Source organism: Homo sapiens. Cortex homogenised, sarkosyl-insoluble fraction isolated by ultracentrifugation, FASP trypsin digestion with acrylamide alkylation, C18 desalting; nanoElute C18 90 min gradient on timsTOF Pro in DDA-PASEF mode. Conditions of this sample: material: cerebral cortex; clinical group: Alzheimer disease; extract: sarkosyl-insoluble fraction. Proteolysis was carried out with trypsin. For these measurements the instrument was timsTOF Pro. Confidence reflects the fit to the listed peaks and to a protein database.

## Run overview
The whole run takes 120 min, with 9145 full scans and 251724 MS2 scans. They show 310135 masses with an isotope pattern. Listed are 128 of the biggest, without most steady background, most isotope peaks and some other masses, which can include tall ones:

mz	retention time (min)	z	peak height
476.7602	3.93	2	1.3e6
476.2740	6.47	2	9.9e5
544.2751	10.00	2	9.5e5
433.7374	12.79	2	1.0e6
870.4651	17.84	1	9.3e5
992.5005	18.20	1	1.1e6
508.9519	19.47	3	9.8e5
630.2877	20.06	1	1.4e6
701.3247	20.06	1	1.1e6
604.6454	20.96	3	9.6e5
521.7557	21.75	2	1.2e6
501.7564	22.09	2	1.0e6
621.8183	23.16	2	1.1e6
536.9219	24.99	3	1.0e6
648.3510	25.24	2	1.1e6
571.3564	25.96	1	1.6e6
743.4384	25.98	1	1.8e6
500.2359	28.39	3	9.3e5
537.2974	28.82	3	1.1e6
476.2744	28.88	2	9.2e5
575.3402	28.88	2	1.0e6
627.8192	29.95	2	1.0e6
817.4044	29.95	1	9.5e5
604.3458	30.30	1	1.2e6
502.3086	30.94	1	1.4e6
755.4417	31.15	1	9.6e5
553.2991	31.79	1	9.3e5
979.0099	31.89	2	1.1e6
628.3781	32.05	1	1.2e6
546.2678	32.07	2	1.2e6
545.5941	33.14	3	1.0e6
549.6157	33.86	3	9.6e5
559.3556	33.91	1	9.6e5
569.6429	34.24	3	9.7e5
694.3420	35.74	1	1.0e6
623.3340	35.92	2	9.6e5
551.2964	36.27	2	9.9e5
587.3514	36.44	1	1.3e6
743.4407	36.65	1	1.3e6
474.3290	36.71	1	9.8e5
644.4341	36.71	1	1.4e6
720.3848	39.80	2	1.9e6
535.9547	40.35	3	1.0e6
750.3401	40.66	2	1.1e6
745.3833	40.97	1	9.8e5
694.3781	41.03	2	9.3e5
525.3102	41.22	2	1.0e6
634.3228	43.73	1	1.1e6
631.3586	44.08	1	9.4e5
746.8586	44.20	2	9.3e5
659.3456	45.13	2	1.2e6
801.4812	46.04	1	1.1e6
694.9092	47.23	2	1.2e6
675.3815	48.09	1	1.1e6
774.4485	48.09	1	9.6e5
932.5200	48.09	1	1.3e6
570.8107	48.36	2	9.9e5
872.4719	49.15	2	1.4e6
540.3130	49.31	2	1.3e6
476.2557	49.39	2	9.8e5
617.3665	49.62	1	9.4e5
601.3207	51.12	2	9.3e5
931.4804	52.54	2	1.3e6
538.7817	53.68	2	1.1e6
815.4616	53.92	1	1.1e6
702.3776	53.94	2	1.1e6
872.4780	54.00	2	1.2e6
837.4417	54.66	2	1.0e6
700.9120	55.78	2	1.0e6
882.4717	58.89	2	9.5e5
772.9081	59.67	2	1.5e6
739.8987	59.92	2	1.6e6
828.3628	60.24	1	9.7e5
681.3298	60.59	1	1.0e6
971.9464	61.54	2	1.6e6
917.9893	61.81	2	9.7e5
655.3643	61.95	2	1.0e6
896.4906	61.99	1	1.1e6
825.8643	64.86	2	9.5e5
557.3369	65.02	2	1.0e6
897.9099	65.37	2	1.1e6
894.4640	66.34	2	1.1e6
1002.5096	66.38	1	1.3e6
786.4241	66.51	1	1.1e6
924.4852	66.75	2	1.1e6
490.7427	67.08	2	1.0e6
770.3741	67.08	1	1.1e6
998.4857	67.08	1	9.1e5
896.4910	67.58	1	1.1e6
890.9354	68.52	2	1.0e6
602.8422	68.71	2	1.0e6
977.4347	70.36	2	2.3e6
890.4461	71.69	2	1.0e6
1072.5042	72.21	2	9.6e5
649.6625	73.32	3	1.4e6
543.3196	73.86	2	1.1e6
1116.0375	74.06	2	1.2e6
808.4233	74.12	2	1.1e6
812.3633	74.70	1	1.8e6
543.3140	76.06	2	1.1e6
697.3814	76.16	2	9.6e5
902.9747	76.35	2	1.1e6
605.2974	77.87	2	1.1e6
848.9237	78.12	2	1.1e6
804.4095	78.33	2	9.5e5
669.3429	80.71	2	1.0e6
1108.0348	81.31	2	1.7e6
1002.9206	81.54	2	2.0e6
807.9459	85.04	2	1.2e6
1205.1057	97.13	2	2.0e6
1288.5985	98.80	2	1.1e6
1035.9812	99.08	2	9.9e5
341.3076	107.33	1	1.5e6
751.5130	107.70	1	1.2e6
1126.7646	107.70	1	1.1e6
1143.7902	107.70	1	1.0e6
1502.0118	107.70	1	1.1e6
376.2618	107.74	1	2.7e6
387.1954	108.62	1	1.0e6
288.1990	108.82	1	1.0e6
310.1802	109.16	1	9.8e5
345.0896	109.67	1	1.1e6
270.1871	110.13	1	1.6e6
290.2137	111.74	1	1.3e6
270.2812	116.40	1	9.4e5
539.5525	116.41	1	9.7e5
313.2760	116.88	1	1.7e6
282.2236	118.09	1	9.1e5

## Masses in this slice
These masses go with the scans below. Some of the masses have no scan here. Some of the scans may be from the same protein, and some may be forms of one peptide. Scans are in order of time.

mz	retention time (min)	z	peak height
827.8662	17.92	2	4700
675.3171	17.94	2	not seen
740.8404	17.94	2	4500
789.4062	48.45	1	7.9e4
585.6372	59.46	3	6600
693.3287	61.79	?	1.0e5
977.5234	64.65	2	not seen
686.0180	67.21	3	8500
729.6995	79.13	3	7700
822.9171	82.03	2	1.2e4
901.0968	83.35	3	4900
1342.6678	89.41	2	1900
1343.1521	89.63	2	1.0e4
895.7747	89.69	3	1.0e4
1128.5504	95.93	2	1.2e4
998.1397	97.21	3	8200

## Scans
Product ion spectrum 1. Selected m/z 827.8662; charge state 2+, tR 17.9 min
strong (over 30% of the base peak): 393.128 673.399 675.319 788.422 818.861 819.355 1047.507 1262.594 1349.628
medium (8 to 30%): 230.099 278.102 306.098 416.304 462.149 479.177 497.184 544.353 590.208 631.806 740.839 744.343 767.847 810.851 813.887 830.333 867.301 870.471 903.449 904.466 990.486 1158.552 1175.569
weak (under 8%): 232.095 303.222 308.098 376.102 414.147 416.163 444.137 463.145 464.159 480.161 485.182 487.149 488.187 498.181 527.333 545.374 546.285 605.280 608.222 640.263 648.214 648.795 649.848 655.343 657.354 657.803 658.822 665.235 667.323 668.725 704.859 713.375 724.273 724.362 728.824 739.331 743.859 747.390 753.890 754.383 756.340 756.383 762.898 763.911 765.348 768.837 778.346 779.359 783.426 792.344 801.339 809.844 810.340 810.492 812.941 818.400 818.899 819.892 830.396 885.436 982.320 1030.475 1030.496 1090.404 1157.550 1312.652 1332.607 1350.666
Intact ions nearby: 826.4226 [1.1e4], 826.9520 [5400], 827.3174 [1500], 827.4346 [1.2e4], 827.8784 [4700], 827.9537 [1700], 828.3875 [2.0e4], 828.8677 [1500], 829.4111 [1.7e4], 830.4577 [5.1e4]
First choice: C[Propionamide]MSSQGSDDEQIKR (confidence 99%)
Fragment assignments: 278.102 is a2, 306.098 is b2, 393.128 is b3, 416.304 is y3, 462.149 is b4-H2O, 480.161 is b4, 527.333 is y4-NH3, 544.353 is y4, 590.208 is b5-H2O, 608.222 is b5, 631.806 is y11++, 648.214 is b6-NH3, 665.235 is b6, 673.399 is y5, 675.319 is y12++, 740.839 is y13++, 788.422 is y6, 818.861 is precursor-H2O++, 819.355 is precursor-NH3++, 867.301 is b8, 885.436 is y7-H2O, 903.449 is y7, 982.320 is b9, 990.486 is y8, 1030.475 is y9-NH3, 1047.507 is y9, 1157.550 is y10-H2O, 1158.552 is y10-NH3, 1175.569 is y10, 1262.594 is y11, 1332.607 is y12-NH3, 1349.628 is y12

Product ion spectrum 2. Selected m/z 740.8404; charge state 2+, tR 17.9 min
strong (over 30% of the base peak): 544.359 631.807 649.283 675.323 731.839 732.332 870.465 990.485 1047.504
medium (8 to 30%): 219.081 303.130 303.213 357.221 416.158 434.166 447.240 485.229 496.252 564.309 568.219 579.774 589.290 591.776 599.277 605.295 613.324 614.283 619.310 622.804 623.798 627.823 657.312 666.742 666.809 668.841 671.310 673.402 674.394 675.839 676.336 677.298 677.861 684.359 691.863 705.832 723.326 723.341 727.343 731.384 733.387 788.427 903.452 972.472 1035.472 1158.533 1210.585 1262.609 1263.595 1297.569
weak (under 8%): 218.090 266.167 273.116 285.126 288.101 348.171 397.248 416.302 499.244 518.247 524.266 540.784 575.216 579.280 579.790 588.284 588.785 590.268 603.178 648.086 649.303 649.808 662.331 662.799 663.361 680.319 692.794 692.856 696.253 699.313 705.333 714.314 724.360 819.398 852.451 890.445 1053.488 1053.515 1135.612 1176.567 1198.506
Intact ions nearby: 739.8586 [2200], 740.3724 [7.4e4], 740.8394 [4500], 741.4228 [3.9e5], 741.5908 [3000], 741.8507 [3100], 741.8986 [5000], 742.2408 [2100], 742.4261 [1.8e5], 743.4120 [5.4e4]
Relative to scan 1, this peptide measures about 174.05 Da lighter. The peaks in common include that scan's y5, y6, y7, y8, y9, y11, y11++ and y12++. Moved by the same mass: scan 1's b3 to 219.081 (b2 here), b5 to 434.166 (b4 here).
First choice: MSSQGSDDEQIKR (confidence 99%)
Fragment assignments: 219.081 is b2, 288.101 is b3-H2O, 303.130 is internal-SSQ, 303.213 is y2, 416.158 is b4-H2O, 416.302 is y3, 434.166 is b4, 524.266 is y9++, 544.359 is y4, 579.280 is y10-H2O++, 579.774 is y10-NH3++, 588.284 is y10++, 588.785 is y10++ iso1, 622.804 is y11-H2O++, 631.807 is y11++, 666.809 is y12-NH3++, 673.402 is y5, 675.323 is y12++, 731.839 is precursor-H2O++, 732.332 is precursor-NH3++, 788.427 is y6, 903.452 is y7, 972.472 is y8-H2O, 990.485 is y8, 1047.504 is y9, 1158.533 is y10-NH3, 1262.609 is y11

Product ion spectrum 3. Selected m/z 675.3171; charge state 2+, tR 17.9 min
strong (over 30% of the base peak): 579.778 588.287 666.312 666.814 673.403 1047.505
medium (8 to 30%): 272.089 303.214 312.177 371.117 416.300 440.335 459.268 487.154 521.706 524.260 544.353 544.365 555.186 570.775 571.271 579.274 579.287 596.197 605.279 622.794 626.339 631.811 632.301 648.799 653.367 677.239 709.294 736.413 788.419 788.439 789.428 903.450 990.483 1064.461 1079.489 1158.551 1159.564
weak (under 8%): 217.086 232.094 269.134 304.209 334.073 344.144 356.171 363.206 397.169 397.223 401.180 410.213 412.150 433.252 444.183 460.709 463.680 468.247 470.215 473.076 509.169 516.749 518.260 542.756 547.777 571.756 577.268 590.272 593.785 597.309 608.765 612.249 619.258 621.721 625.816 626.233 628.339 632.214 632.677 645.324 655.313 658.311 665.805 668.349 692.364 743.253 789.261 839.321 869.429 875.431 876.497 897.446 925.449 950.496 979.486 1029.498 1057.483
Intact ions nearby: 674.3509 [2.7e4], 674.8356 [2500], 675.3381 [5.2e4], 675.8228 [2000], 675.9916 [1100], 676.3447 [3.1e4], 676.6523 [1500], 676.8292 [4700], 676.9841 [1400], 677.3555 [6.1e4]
Compared with scan 2, this peptide measures about 131.05 Da lighter. The peaks in common include scan 2's y5, y6, y7, y8, y9, y9++, y10++ and y11++.
First choice: SSQGSDDEQIKR (confidence 99%)
Fragment assignments: 303.214 is y2, 416.300 is y3, 524.260 is y9++, 544.353 is y4, 579.287 is y10-H2O++, 579.778 is y10-NH3++, 588.287 is y10++, 622.794 is y11-H2O++, 631.811 is y11++, 666.312 is precursor-H2O++, 666.814 is precursor-NH3++, 673.403 is y5, 677.239 is b7, 788.419 is y6, 789.261 is b8-NH3, 903.450 is y7, 990.483 is y8, 1029.498 is y9-H2O, 1047.505 is y9, 1158.551 is y10-NH3

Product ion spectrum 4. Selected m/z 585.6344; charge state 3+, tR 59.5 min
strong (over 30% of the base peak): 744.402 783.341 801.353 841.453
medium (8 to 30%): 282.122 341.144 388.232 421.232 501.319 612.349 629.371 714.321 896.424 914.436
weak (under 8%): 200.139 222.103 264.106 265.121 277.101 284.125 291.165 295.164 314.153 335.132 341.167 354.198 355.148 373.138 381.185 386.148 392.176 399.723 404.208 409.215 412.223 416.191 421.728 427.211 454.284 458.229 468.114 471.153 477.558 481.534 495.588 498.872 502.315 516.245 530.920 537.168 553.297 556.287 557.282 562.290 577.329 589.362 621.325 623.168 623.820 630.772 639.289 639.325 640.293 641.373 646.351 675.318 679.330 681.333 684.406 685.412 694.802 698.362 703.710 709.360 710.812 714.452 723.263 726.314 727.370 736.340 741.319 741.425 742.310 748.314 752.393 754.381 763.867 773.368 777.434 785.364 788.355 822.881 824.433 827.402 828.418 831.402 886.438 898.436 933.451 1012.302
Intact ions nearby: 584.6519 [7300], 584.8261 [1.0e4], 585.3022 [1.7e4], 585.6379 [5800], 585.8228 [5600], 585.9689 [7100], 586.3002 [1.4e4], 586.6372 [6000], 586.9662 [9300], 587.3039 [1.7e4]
First choice: SGHVGFESLPDQLVNR (confidence 99%)
Fragment assignments: 264.106 is b3-H2O, 282.122 is b3, 341.144 is internal-PDQ, 381.185 is b4, 388.232 is y3, 392.176 is b8-H2O++, 412.223 is y7-H2O++, 421.232 is y7++, 501.319 is y4, 553.297 is internal-PDQLV, 612.349 is y5-NH3, 629.371 is y5, 675.318 is b13-H2O++, 679.330 is y12-NH3++, 714.321 is b7, 727.370 is y6-NH3, 744.402 is y6, 783.341 is b8-H2O, 801.353 is b8, 824.433 is y7-NH3, 841.453 is y7, 886.438 is a9, 896.424 is b9-H2O, 914.436 is b9

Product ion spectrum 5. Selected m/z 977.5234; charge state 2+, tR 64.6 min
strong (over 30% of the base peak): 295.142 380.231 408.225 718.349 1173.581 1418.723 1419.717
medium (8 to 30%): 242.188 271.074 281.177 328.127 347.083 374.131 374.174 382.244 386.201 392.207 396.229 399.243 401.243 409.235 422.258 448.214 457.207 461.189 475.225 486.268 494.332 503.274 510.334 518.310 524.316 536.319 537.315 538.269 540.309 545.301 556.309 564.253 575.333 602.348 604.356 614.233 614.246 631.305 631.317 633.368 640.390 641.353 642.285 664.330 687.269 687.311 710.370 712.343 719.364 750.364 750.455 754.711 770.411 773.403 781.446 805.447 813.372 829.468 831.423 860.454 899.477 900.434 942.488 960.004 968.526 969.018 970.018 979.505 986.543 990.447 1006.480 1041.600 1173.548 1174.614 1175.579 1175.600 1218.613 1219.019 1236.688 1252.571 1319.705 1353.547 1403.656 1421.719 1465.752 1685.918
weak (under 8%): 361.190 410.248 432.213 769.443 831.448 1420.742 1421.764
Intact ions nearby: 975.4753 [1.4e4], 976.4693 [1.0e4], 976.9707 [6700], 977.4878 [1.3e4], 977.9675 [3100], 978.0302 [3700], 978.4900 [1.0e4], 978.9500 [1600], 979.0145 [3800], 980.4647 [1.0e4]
First choice: no confident match

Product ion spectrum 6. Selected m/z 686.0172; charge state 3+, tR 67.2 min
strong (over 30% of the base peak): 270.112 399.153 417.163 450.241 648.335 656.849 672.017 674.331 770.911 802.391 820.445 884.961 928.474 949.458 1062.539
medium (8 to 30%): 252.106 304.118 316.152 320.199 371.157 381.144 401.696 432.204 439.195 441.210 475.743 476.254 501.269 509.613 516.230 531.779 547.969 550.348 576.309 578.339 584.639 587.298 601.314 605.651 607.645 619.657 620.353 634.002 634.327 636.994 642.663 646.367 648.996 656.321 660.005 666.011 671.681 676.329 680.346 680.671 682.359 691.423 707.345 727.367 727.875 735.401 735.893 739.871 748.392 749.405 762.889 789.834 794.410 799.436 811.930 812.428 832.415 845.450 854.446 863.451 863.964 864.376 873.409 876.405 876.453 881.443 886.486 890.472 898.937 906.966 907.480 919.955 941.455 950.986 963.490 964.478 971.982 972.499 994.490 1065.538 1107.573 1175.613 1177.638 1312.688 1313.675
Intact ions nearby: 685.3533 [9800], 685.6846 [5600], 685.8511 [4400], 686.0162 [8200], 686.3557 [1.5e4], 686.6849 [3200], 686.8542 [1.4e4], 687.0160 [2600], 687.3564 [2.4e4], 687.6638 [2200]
First choice: unknown

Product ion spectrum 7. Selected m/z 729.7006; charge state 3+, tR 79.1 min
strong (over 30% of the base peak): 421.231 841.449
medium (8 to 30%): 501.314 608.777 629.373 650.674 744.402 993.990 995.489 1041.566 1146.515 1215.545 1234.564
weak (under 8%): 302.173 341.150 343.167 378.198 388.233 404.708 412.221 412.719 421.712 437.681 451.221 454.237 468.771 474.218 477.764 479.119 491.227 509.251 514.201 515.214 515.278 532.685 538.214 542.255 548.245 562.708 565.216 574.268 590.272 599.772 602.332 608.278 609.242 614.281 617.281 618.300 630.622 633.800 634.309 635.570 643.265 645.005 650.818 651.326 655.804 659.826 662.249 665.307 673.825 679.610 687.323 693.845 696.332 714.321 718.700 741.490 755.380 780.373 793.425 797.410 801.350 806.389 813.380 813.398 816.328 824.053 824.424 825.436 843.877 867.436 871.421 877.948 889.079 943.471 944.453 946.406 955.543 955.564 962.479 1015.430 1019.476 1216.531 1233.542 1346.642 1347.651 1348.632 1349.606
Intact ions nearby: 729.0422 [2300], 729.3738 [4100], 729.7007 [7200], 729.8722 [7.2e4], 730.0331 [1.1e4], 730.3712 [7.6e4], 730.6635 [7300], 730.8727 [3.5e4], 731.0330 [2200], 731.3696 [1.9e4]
Compared with scan 4, this peptide measures about 432.20 Da heavier. Shared peaks include scan 4's y3, y4, y5, y6, y7 and y7++. Shifted by that mass: that scan's b3 to 714.321 (b7 here), b4 to 813.398 (b8 here), b7 to 1146.515 (b11 here), b8 to 1233.542 (b12 here), b9 to 1346.642 (b13 here).
First choice: SLTMSGHVGFESLPDQLVNR (confidence 99%)
Fragment assignments: 302.173 is b3, 388.233 is y3, 412.221 is y7-H2O++, 412.719 is y7-NH3++, 421.231 is y7++, 468.771 is y8-H2O++, 477.764 is y8++, 501.314 is y4, 509.251 is b10++, 608.278 is b12-H2O++, 608.777 is b12-H2O++ iso1, 617.281 is b12++, 629.373 is y5, 650.818 is y11-NH3++, 651.326 is y11-NH3++ iso1, 673.825 is b13++, 714.321 is b7, 744.402 is y6, 797.410 is y14-NH3++, 813.398 is b8, 824.424 is y7-NH3, 825.436 is y15-H2O++, 841.449 is y7, 843.877 is b16++, 877.948 is y16++, 943.471 is y17++, 993.990 is y18++, 1041.566 is y9, 1146.515 is b11, 1215.545 is b12-H2O, 1233.542 is b12, 1346.642 is b13, 1347.651 is b13 iso1

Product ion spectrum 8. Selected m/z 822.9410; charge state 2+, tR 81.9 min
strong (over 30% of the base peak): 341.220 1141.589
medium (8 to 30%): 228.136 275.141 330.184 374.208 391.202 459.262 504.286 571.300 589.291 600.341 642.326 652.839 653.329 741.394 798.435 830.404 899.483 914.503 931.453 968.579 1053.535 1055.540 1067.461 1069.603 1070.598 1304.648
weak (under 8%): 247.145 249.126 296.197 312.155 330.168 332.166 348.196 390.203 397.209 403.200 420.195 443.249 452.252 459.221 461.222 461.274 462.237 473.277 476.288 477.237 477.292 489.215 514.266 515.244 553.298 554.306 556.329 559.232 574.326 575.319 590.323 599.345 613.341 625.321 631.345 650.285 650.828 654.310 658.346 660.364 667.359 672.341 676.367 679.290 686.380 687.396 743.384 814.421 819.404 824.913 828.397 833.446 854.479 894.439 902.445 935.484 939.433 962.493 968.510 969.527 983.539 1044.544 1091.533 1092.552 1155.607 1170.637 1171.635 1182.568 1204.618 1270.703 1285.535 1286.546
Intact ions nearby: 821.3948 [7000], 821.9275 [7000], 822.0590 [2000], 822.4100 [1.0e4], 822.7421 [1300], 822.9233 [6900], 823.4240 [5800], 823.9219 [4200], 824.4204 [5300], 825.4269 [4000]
First choice: INLYPLTNYTFGTK (confidence 99%)
Fragment assignments: 228.136 is b2, 341.220 is b3, 374.208 is internal-LYP, 391.202 is internal-NLY, 452.252 is y4, 476.288 is a4, 504.286 is b4, 514.266 is y9-NH3++, 553.298 is y5, 571.300 is y10++, 652.839 is y11++, 798.435 is b7-NH3, 814.421 is precursor-NH3++, 830.404 is y7, 931.453 is y8, 1044.544 is y9, 1092.552 is b9, 1141.589 is y10, 1304.648 is y11

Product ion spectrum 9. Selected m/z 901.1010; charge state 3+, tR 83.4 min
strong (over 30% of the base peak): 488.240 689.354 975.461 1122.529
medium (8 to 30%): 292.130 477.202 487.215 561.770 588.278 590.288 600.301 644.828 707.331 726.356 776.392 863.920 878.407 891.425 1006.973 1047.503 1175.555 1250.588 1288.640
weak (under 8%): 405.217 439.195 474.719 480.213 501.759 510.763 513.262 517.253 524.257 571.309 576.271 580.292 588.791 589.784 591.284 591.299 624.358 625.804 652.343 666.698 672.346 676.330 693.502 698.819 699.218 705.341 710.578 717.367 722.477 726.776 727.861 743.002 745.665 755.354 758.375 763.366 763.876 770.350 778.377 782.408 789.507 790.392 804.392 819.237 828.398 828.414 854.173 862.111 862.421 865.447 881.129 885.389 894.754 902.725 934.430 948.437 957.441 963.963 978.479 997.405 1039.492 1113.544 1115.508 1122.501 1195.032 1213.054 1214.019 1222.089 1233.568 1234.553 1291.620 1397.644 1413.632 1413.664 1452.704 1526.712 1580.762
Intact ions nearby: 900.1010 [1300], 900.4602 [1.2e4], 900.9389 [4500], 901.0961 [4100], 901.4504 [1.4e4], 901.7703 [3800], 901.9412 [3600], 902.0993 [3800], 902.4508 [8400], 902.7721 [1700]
First choice: LM[Oxidation]SELVSN[Deamidated]GVQIYQFPTDDDTIAK (confidence 98%)
Fragment assignments: 292.130 is internal-YQ, 439.195 is internal-YQF, 477.202 is b4, 488.240 is y9++, 561.770 is y10++, 590.288 is b5, 625.804 is y11++, 689.354 is b6, 698.819 is y12-NH3++, 707.331 is y12++, 755.354 is y13-NH3++, 758.375 is b7-H2O, 763.876 is y13++, 776.392 is b7, 878.407 is y8, 891.425 is b8, 948.437 is b9, 957.441 is y9-H2O, 975.461 is y9, 1006.973 is y18++, 1047.503 is b10, 1122.529 is y10, 1175.555 is b11, 1233.568 is y11-NH3, 1250.588 is y11, 1288.640 is b12, 1413.664 is y12, 1526.712 is y13

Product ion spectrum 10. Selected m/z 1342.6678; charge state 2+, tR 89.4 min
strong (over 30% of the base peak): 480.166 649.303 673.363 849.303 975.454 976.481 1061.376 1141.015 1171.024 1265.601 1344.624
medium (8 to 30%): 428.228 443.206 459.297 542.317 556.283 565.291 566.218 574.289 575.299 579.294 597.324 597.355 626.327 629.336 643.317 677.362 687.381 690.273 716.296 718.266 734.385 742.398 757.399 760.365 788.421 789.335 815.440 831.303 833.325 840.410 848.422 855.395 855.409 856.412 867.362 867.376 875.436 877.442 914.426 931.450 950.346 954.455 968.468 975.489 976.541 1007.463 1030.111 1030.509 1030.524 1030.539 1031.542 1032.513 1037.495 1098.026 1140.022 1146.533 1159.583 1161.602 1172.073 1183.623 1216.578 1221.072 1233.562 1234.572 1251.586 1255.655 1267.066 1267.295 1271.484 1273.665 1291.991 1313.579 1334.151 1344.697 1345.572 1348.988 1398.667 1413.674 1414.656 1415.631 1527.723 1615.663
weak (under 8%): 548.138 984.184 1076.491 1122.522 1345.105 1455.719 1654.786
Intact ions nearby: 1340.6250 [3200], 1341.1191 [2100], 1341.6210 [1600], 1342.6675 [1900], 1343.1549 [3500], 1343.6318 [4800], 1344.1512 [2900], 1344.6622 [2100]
Against scan 9, this peptide measures about 16.96 Da lighter. The peaks in common include that scan's y9, y10 and y12. Shifted by that mass: that scan's b10 to 1030.524.
First choice: LMSELVSNGVQIYQFPTDDDTIAK (confidence 90%)
Fragment assignments: 556.283 is b5-H2O, 574.289 is b5, 673.363 is b6, 856.412 is b8-H2O, 877.442 is y15++, 914.426 is b9-NH3, 931.450 is b9, 954.455 is y17-NH3++, 975.454 is y9, 1030.524 is b10, 1122.522 is y10, 1233.562 is y11-NH3, 1334.151 is precursor-NH3++, 1413.674 is y12, 1654.786 is y14

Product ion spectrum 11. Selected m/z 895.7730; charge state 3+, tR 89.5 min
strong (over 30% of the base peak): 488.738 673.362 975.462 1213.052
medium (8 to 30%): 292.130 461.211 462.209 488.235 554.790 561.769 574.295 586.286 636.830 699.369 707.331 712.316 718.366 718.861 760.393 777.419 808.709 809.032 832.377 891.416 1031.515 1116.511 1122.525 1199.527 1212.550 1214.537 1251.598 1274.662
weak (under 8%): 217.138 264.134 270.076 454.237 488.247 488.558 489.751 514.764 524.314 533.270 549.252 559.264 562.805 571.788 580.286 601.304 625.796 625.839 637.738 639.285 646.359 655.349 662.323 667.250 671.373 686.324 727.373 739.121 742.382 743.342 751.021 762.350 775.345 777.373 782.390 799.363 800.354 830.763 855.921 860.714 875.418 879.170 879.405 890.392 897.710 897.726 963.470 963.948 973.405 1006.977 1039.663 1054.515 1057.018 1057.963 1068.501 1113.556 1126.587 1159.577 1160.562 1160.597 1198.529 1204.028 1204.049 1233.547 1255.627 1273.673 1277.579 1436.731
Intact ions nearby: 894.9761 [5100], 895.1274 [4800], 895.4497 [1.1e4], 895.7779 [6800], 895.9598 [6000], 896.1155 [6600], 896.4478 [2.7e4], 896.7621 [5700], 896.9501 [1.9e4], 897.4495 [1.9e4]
Against scan 10, this peptide measures about 0.98 Da heavier. The peaks in common include that scan's b5, b6, y9 and y10. Shifted by that mass: scan 10's b10 to 1031.515.
First choice: LMSELVSN[Deamidated]GVQIYQFPTDDDTIAK (confidence 98%)
Fragment assignments: 217.138 is a2, 461.211 is b4, 488.235 is y9++, 533.270 is internal-QIYQ, 561.769 is y10++, 574.295 is b5, 625.796 is y11++, 655.349 is b6-H2O, 662.323 is y6, 673.362 is b6, 707.331 is y12++, 742.382 is b7-H2O, 760.393 is b7, 777.373 is y7, 875.418 is b8, 963.470 is y17++, 975.462 is y9, 1006.977 is y18++, 1031.515 is b10, 1122.525 is y10, 1159.577 is b11, 1233.547 is y11-NH3, 1255.627 is b12-NH3, 1277.579 is y23-H2O++

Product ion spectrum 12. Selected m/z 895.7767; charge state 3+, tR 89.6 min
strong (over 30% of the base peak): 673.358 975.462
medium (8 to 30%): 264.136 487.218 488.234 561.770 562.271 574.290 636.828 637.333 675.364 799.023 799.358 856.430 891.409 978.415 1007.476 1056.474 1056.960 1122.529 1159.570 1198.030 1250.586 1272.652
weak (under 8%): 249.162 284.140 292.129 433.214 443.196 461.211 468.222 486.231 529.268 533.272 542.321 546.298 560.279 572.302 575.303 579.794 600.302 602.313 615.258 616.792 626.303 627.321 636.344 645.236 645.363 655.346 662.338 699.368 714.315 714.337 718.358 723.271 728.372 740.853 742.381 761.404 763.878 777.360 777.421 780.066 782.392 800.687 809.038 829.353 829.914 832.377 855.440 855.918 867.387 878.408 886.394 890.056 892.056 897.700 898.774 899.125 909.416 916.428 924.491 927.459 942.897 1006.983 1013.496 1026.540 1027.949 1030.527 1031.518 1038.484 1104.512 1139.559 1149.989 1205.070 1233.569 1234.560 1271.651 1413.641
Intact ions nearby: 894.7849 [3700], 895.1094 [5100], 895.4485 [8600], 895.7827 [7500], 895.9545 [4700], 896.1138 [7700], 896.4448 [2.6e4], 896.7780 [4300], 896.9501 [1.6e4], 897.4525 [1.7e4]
The same precursor as scan 11 and at about the same time. Recurring here: scan 11's b11, y6, y7, y9, y9++, y10, y10++ and y18++.
First choice: LMSELVSN[Deamidated]GVQIYQFPTDDDTIAK (confidence 80%) / LMSELVSNGVQ[Deamidated]IYQFPTDDDTIAK (confidence 15%)
Fragment assignments for the leading candidate: 264.136 is internal-YQ-CO, 292.129 is internal-YQ, 433.214 is a4, 443.196 is b4-H2O, 461.211 is b4, 488.234 is y9++, 533.272 is internal-QIYQ, 546.298 is a5, 561.770 is y10++, 562.271 is y10++ iso1, 574.290 is b5, 616.792 is y11-H2O++, 645.236 is internal-PTDDDT, 645.363 is a6, 655.346 is b6-H2O, 662.338 is y6, 673.358 is b6, 742.381 is b7-H2O, 763.878 is y13++, 777.360 is y7, 878.408 is y8, 975.462 is y9, 1006.983 is y18++, 1007.476 is y18++ iso1, 1013.496 is b10-H2O, 1031.518 is b10, 1104.512 is y10-H2O, 1122.529 is y10, 1159.570 is b11, 1233.569 is y11-NH3, 1250.586 is y11, 1272.652 is b12, 1413.641 is y12

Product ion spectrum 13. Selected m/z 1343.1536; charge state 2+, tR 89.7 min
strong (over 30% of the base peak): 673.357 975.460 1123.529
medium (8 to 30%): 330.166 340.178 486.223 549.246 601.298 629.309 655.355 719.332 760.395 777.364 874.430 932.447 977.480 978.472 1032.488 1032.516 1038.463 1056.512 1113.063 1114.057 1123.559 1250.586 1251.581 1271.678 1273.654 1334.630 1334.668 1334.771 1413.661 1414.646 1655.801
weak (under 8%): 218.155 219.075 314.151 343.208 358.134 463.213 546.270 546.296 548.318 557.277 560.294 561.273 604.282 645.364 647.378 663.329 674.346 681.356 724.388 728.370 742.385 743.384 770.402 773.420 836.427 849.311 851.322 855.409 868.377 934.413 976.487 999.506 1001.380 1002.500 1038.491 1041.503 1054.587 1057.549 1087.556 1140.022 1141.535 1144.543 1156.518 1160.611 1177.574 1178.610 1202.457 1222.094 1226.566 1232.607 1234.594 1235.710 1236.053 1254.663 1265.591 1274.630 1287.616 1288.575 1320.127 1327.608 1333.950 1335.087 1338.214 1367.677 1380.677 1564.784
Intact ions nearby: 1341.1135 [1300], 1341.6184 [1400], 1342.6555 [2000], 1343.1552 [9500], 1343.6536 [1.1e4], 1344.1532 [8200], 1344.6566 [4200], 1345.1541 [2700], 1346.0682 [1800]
First choice: LMSELVSN[Deamidated]GVQIYQFPTDDDTIAK (confidence 35%) / LMSELVSNGVQIYQ[Deamidated]FPTDDDTIAK (confidence 25%) / LMSELVSNGVQ[Deamidated]IYQFPTDDDTIAK (confidence 10%) / other (confidence 30%)
Fragment assignments for the leading candidate: 314.151 is b3-H2O, 330.166 is internal-SEL, 645.364 is a6, 655.355 is b6-H2O, 673.357 is b6, 742.385 is b7-H2O, 760.395 is b7, 777.364 is y7, 932.447 is b9, 975.460 is y9, 1056.512 is y19++, 1113.063 is y20++, 1141.535 is b11-H2O, 1177.574 is y21++, 1250.586 is y11, 1251.581 is y11 iso1, 1254.663 is b12-H2O, 1334.630 is precursor-NH3++, 1413.661 is y12

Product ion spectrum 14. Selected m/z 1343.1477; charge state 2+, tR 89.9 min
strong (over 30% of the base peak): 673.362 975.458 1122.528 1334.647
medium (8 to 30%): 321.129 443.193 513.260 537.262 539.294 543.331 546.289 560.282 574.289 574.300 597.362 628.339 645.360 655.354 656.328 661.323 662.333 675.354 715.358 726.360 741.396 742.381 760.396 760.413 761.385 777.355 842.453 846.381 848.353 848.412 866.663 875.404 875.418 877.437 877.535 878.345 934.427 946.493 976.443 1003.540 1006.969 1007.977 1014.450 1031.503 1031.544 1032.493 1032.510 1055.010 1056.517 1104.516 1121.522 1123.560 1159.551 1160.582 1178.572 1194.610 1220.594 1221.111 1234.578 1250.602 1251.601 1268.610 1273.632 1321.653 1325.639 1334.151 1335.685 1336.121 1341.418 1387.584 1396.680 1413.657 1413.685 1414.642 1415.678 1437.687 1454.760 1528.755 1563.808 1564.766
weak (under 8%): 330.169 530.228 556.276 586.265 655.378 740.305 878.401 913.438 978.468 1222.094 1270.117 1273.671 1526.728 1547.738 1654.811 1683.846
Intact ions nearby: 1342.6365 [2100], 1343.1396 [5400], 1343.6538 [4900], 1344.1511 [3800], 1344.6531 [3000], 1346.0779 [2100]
The same neutral mass as scan 11, in a different charge state and at about the same time. Shared peaks include that scan's b8, b10, b11, y6, y7, y9, y10 and y18++.
First choice: LMSELVSN[Deamidated]GVQIYQFPTDDDTIAK (confidence 95%)
Fragment assignments: 443.193 is b4-H2O, 556.276 is b5-H2O, 574.289 is b5, 645.360 is a6, 655.354 is b6-H2O, 662.333 is y6, 673.362 is b6, 742.381 is b7-H2O, 760.396 is b7, 777.355 is y7, 875.418 is b8, 877.437 is y15++, 878.401 is y8, 975.458 is y9, 1006.969 is y18++, 1031.503 is b10, 1056.517 is y19++, 1104.516 is y10-H2O, 1122.528 is y10, 1159.551 is b11, 1221.111 is y22++, 1250.602 is y11, 1251.601 is y11 iso1, 1334.151 is precursor-H2O++, 1334.647 is precursor-NH3++, 1413.657 is y12, 1526.728 is y13, 1654.811 is y14

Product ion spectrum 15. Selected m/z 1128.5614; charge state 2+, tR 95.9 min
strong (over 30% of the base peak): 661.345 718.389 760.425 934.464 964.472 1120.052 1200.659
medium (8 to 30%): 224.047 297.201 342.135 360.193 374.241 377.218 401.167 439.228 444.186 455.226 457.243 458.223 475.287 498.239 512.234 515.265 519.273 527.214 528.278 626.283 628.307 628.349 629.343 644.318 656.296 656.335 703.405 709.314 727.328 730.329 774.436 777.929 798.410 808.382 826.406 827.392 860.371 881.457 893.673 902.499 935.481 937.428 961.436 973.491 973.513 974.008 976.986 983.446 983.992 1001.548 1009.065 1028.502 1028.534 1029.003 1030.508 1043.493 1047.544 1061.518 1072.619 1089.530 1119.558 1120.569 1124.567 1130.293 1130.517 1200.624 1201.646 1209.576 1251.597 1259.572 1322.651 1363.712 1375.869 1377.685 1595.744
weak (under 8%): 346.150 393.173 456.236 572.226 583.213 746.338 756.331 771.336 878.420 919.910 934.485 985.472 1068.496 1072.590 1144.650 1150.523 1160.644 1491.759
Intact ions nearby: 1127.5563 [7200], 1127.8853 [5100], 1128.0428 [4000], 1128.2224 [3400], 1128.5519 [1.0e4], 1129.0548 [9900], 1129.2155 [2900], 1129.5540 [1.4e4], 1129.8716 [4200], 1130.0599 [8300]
First choice: SIQQGFC[Propionamide]FNILC[Propionamide]VGETGIGK (confidence 99%)
Fragment assignments: 374.241 is y4, 439.228 is b4-H2O, 457.243 is b4, 475.287 is y5, 515.265 is y10-H2O++, 644.318 is y7-NH3, 661.345 is y7, 760.425 is y8, 798.410 is y14++, 934.464 is y9, 964.472 is y17++, 1028.502 is y18++, 1030.508 is y10-NH3, 1047.544 is y10, 1119.558 is precursor-H2O++, 1120.052 is precursor-NH3++, 1160.644 is y11, 1209.576 is b10, 1322.651 is b11, 1595.744 is b13

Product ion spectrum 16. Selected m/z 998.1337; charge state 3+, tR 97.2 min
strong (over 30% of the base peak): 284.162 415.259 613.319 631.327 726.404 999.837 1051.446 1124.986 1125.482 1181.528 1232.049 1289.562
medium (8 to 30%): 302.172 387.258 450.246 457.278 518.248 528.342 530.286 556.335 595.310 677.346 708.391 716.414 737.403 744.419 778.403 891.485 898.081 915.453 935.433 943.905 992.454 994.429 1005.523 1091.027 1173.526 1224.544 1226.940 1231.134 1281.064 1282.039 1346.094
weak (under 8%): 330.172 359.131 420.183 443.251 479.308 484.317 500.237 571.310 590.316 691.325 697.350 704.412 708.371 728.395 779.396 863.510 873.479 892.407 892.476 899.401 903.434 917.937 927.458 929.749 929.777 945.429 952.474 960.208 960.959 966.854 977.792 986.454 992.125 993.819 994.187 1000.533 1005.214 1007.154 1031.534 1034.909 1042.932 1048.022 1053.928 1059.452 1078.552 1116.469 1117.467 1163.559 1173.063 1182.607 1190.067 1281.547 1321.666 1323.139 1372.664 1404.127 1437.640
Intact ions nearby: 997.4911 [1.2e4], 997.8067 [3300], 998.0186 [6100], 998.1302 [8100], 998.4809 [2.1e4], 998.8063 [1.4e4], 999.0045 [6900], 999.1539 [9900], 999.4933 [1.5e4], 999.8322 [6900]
First choice: STLIDTLFNTNFEDYESSHFC[Propionamide]PNVK (confidence 99%)
Fragment assignments: 284.162 is b3-H2O, 302.172 is b3, 387.258 is a4, 415.259 is b4, 443.251 is internal-TLID, 457.278 is y4, 530.286 is b5, 613.319 is b6-H2O, 631.327 is b6, 691.325 is y11++, 726.404 is b7-H2O, 744.419 is b7, 778.403 is y6, 873.479 is b8-H2O, 891.485 is b8, 915.453 is y7, 935.433 is y23+++, 943.905 is y15++, 992.125 is precursor-H2O+++, 992.454 is precursor-NH3+++, 994.429 is y16++, 1005.523 is b9, 1042.932 is y17-NH3++, 1051.446 is y17++, 1116.469 is y18-NH3++, 1124.986 is y18++, 1125.482 is y18++ iso1, 1181.528 is b20++, 1232.049 is y20++, 1281.064 is y21-NH3++, 1289.562 is y21++, 1346.094 is y22++

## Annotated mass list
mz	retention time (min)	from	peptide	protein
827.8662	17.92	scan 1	C[Propionamide]MSSQGSDDEQIKR	SEPTIN10
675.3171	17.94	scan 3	SSQGSDDEQIKR	SEPTIN10
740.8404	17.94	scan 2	MSSQGSDDEQIKR	SEPTIN10
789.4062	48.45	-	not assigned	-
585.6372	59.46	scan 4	SGHVGFESLPDQLVNR	SEPTIN10
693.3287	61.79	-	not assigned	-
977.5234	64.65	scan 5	not assigned	-
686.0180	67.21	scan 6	not assigned	-
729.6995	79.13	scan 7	SLTMSGHVGFESLPDQLVNR	SEPTIN10
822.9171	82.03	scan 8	INLYPLTNYTFGTK	NUDT21
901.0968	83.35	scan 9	LM[Oxidation]SELVSN[Deamidated]GVQIYQFPTDDDTIAK	SEPTIN10
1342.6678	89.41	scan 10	LMSELVSNGVQIYQFPTDDDTIAK	SEPTIN10
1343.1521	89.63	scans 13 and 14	LMSELVSN[Deamidated]GVQIYQFPTDDDTIAK	SEPTIN10
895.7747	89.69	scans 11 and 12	LMSELVSN[Deamidated]GVQIYQFPTDDDTIAK	SEPTIN10
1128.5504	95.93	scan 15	SIQQGFC[Propionamide]FNILC[Propionamide]VGETGIGK	SEPTIN10
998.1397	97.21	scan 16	STLIDTLFNTNFEDYESSHFC[Propionamide]PNVK	SEPTIN10

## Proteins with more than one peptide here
- Scans 1, 2, 3, 4, 7, 9, 10, 11, 12, 14, 15 and 16: 8 peptides of Septin-10 (SEPTIN10, Q9P0V9). These scans cover residues 22-35, 40-104 and 225-248 of its 454 residues. Scan 13 may belong here too.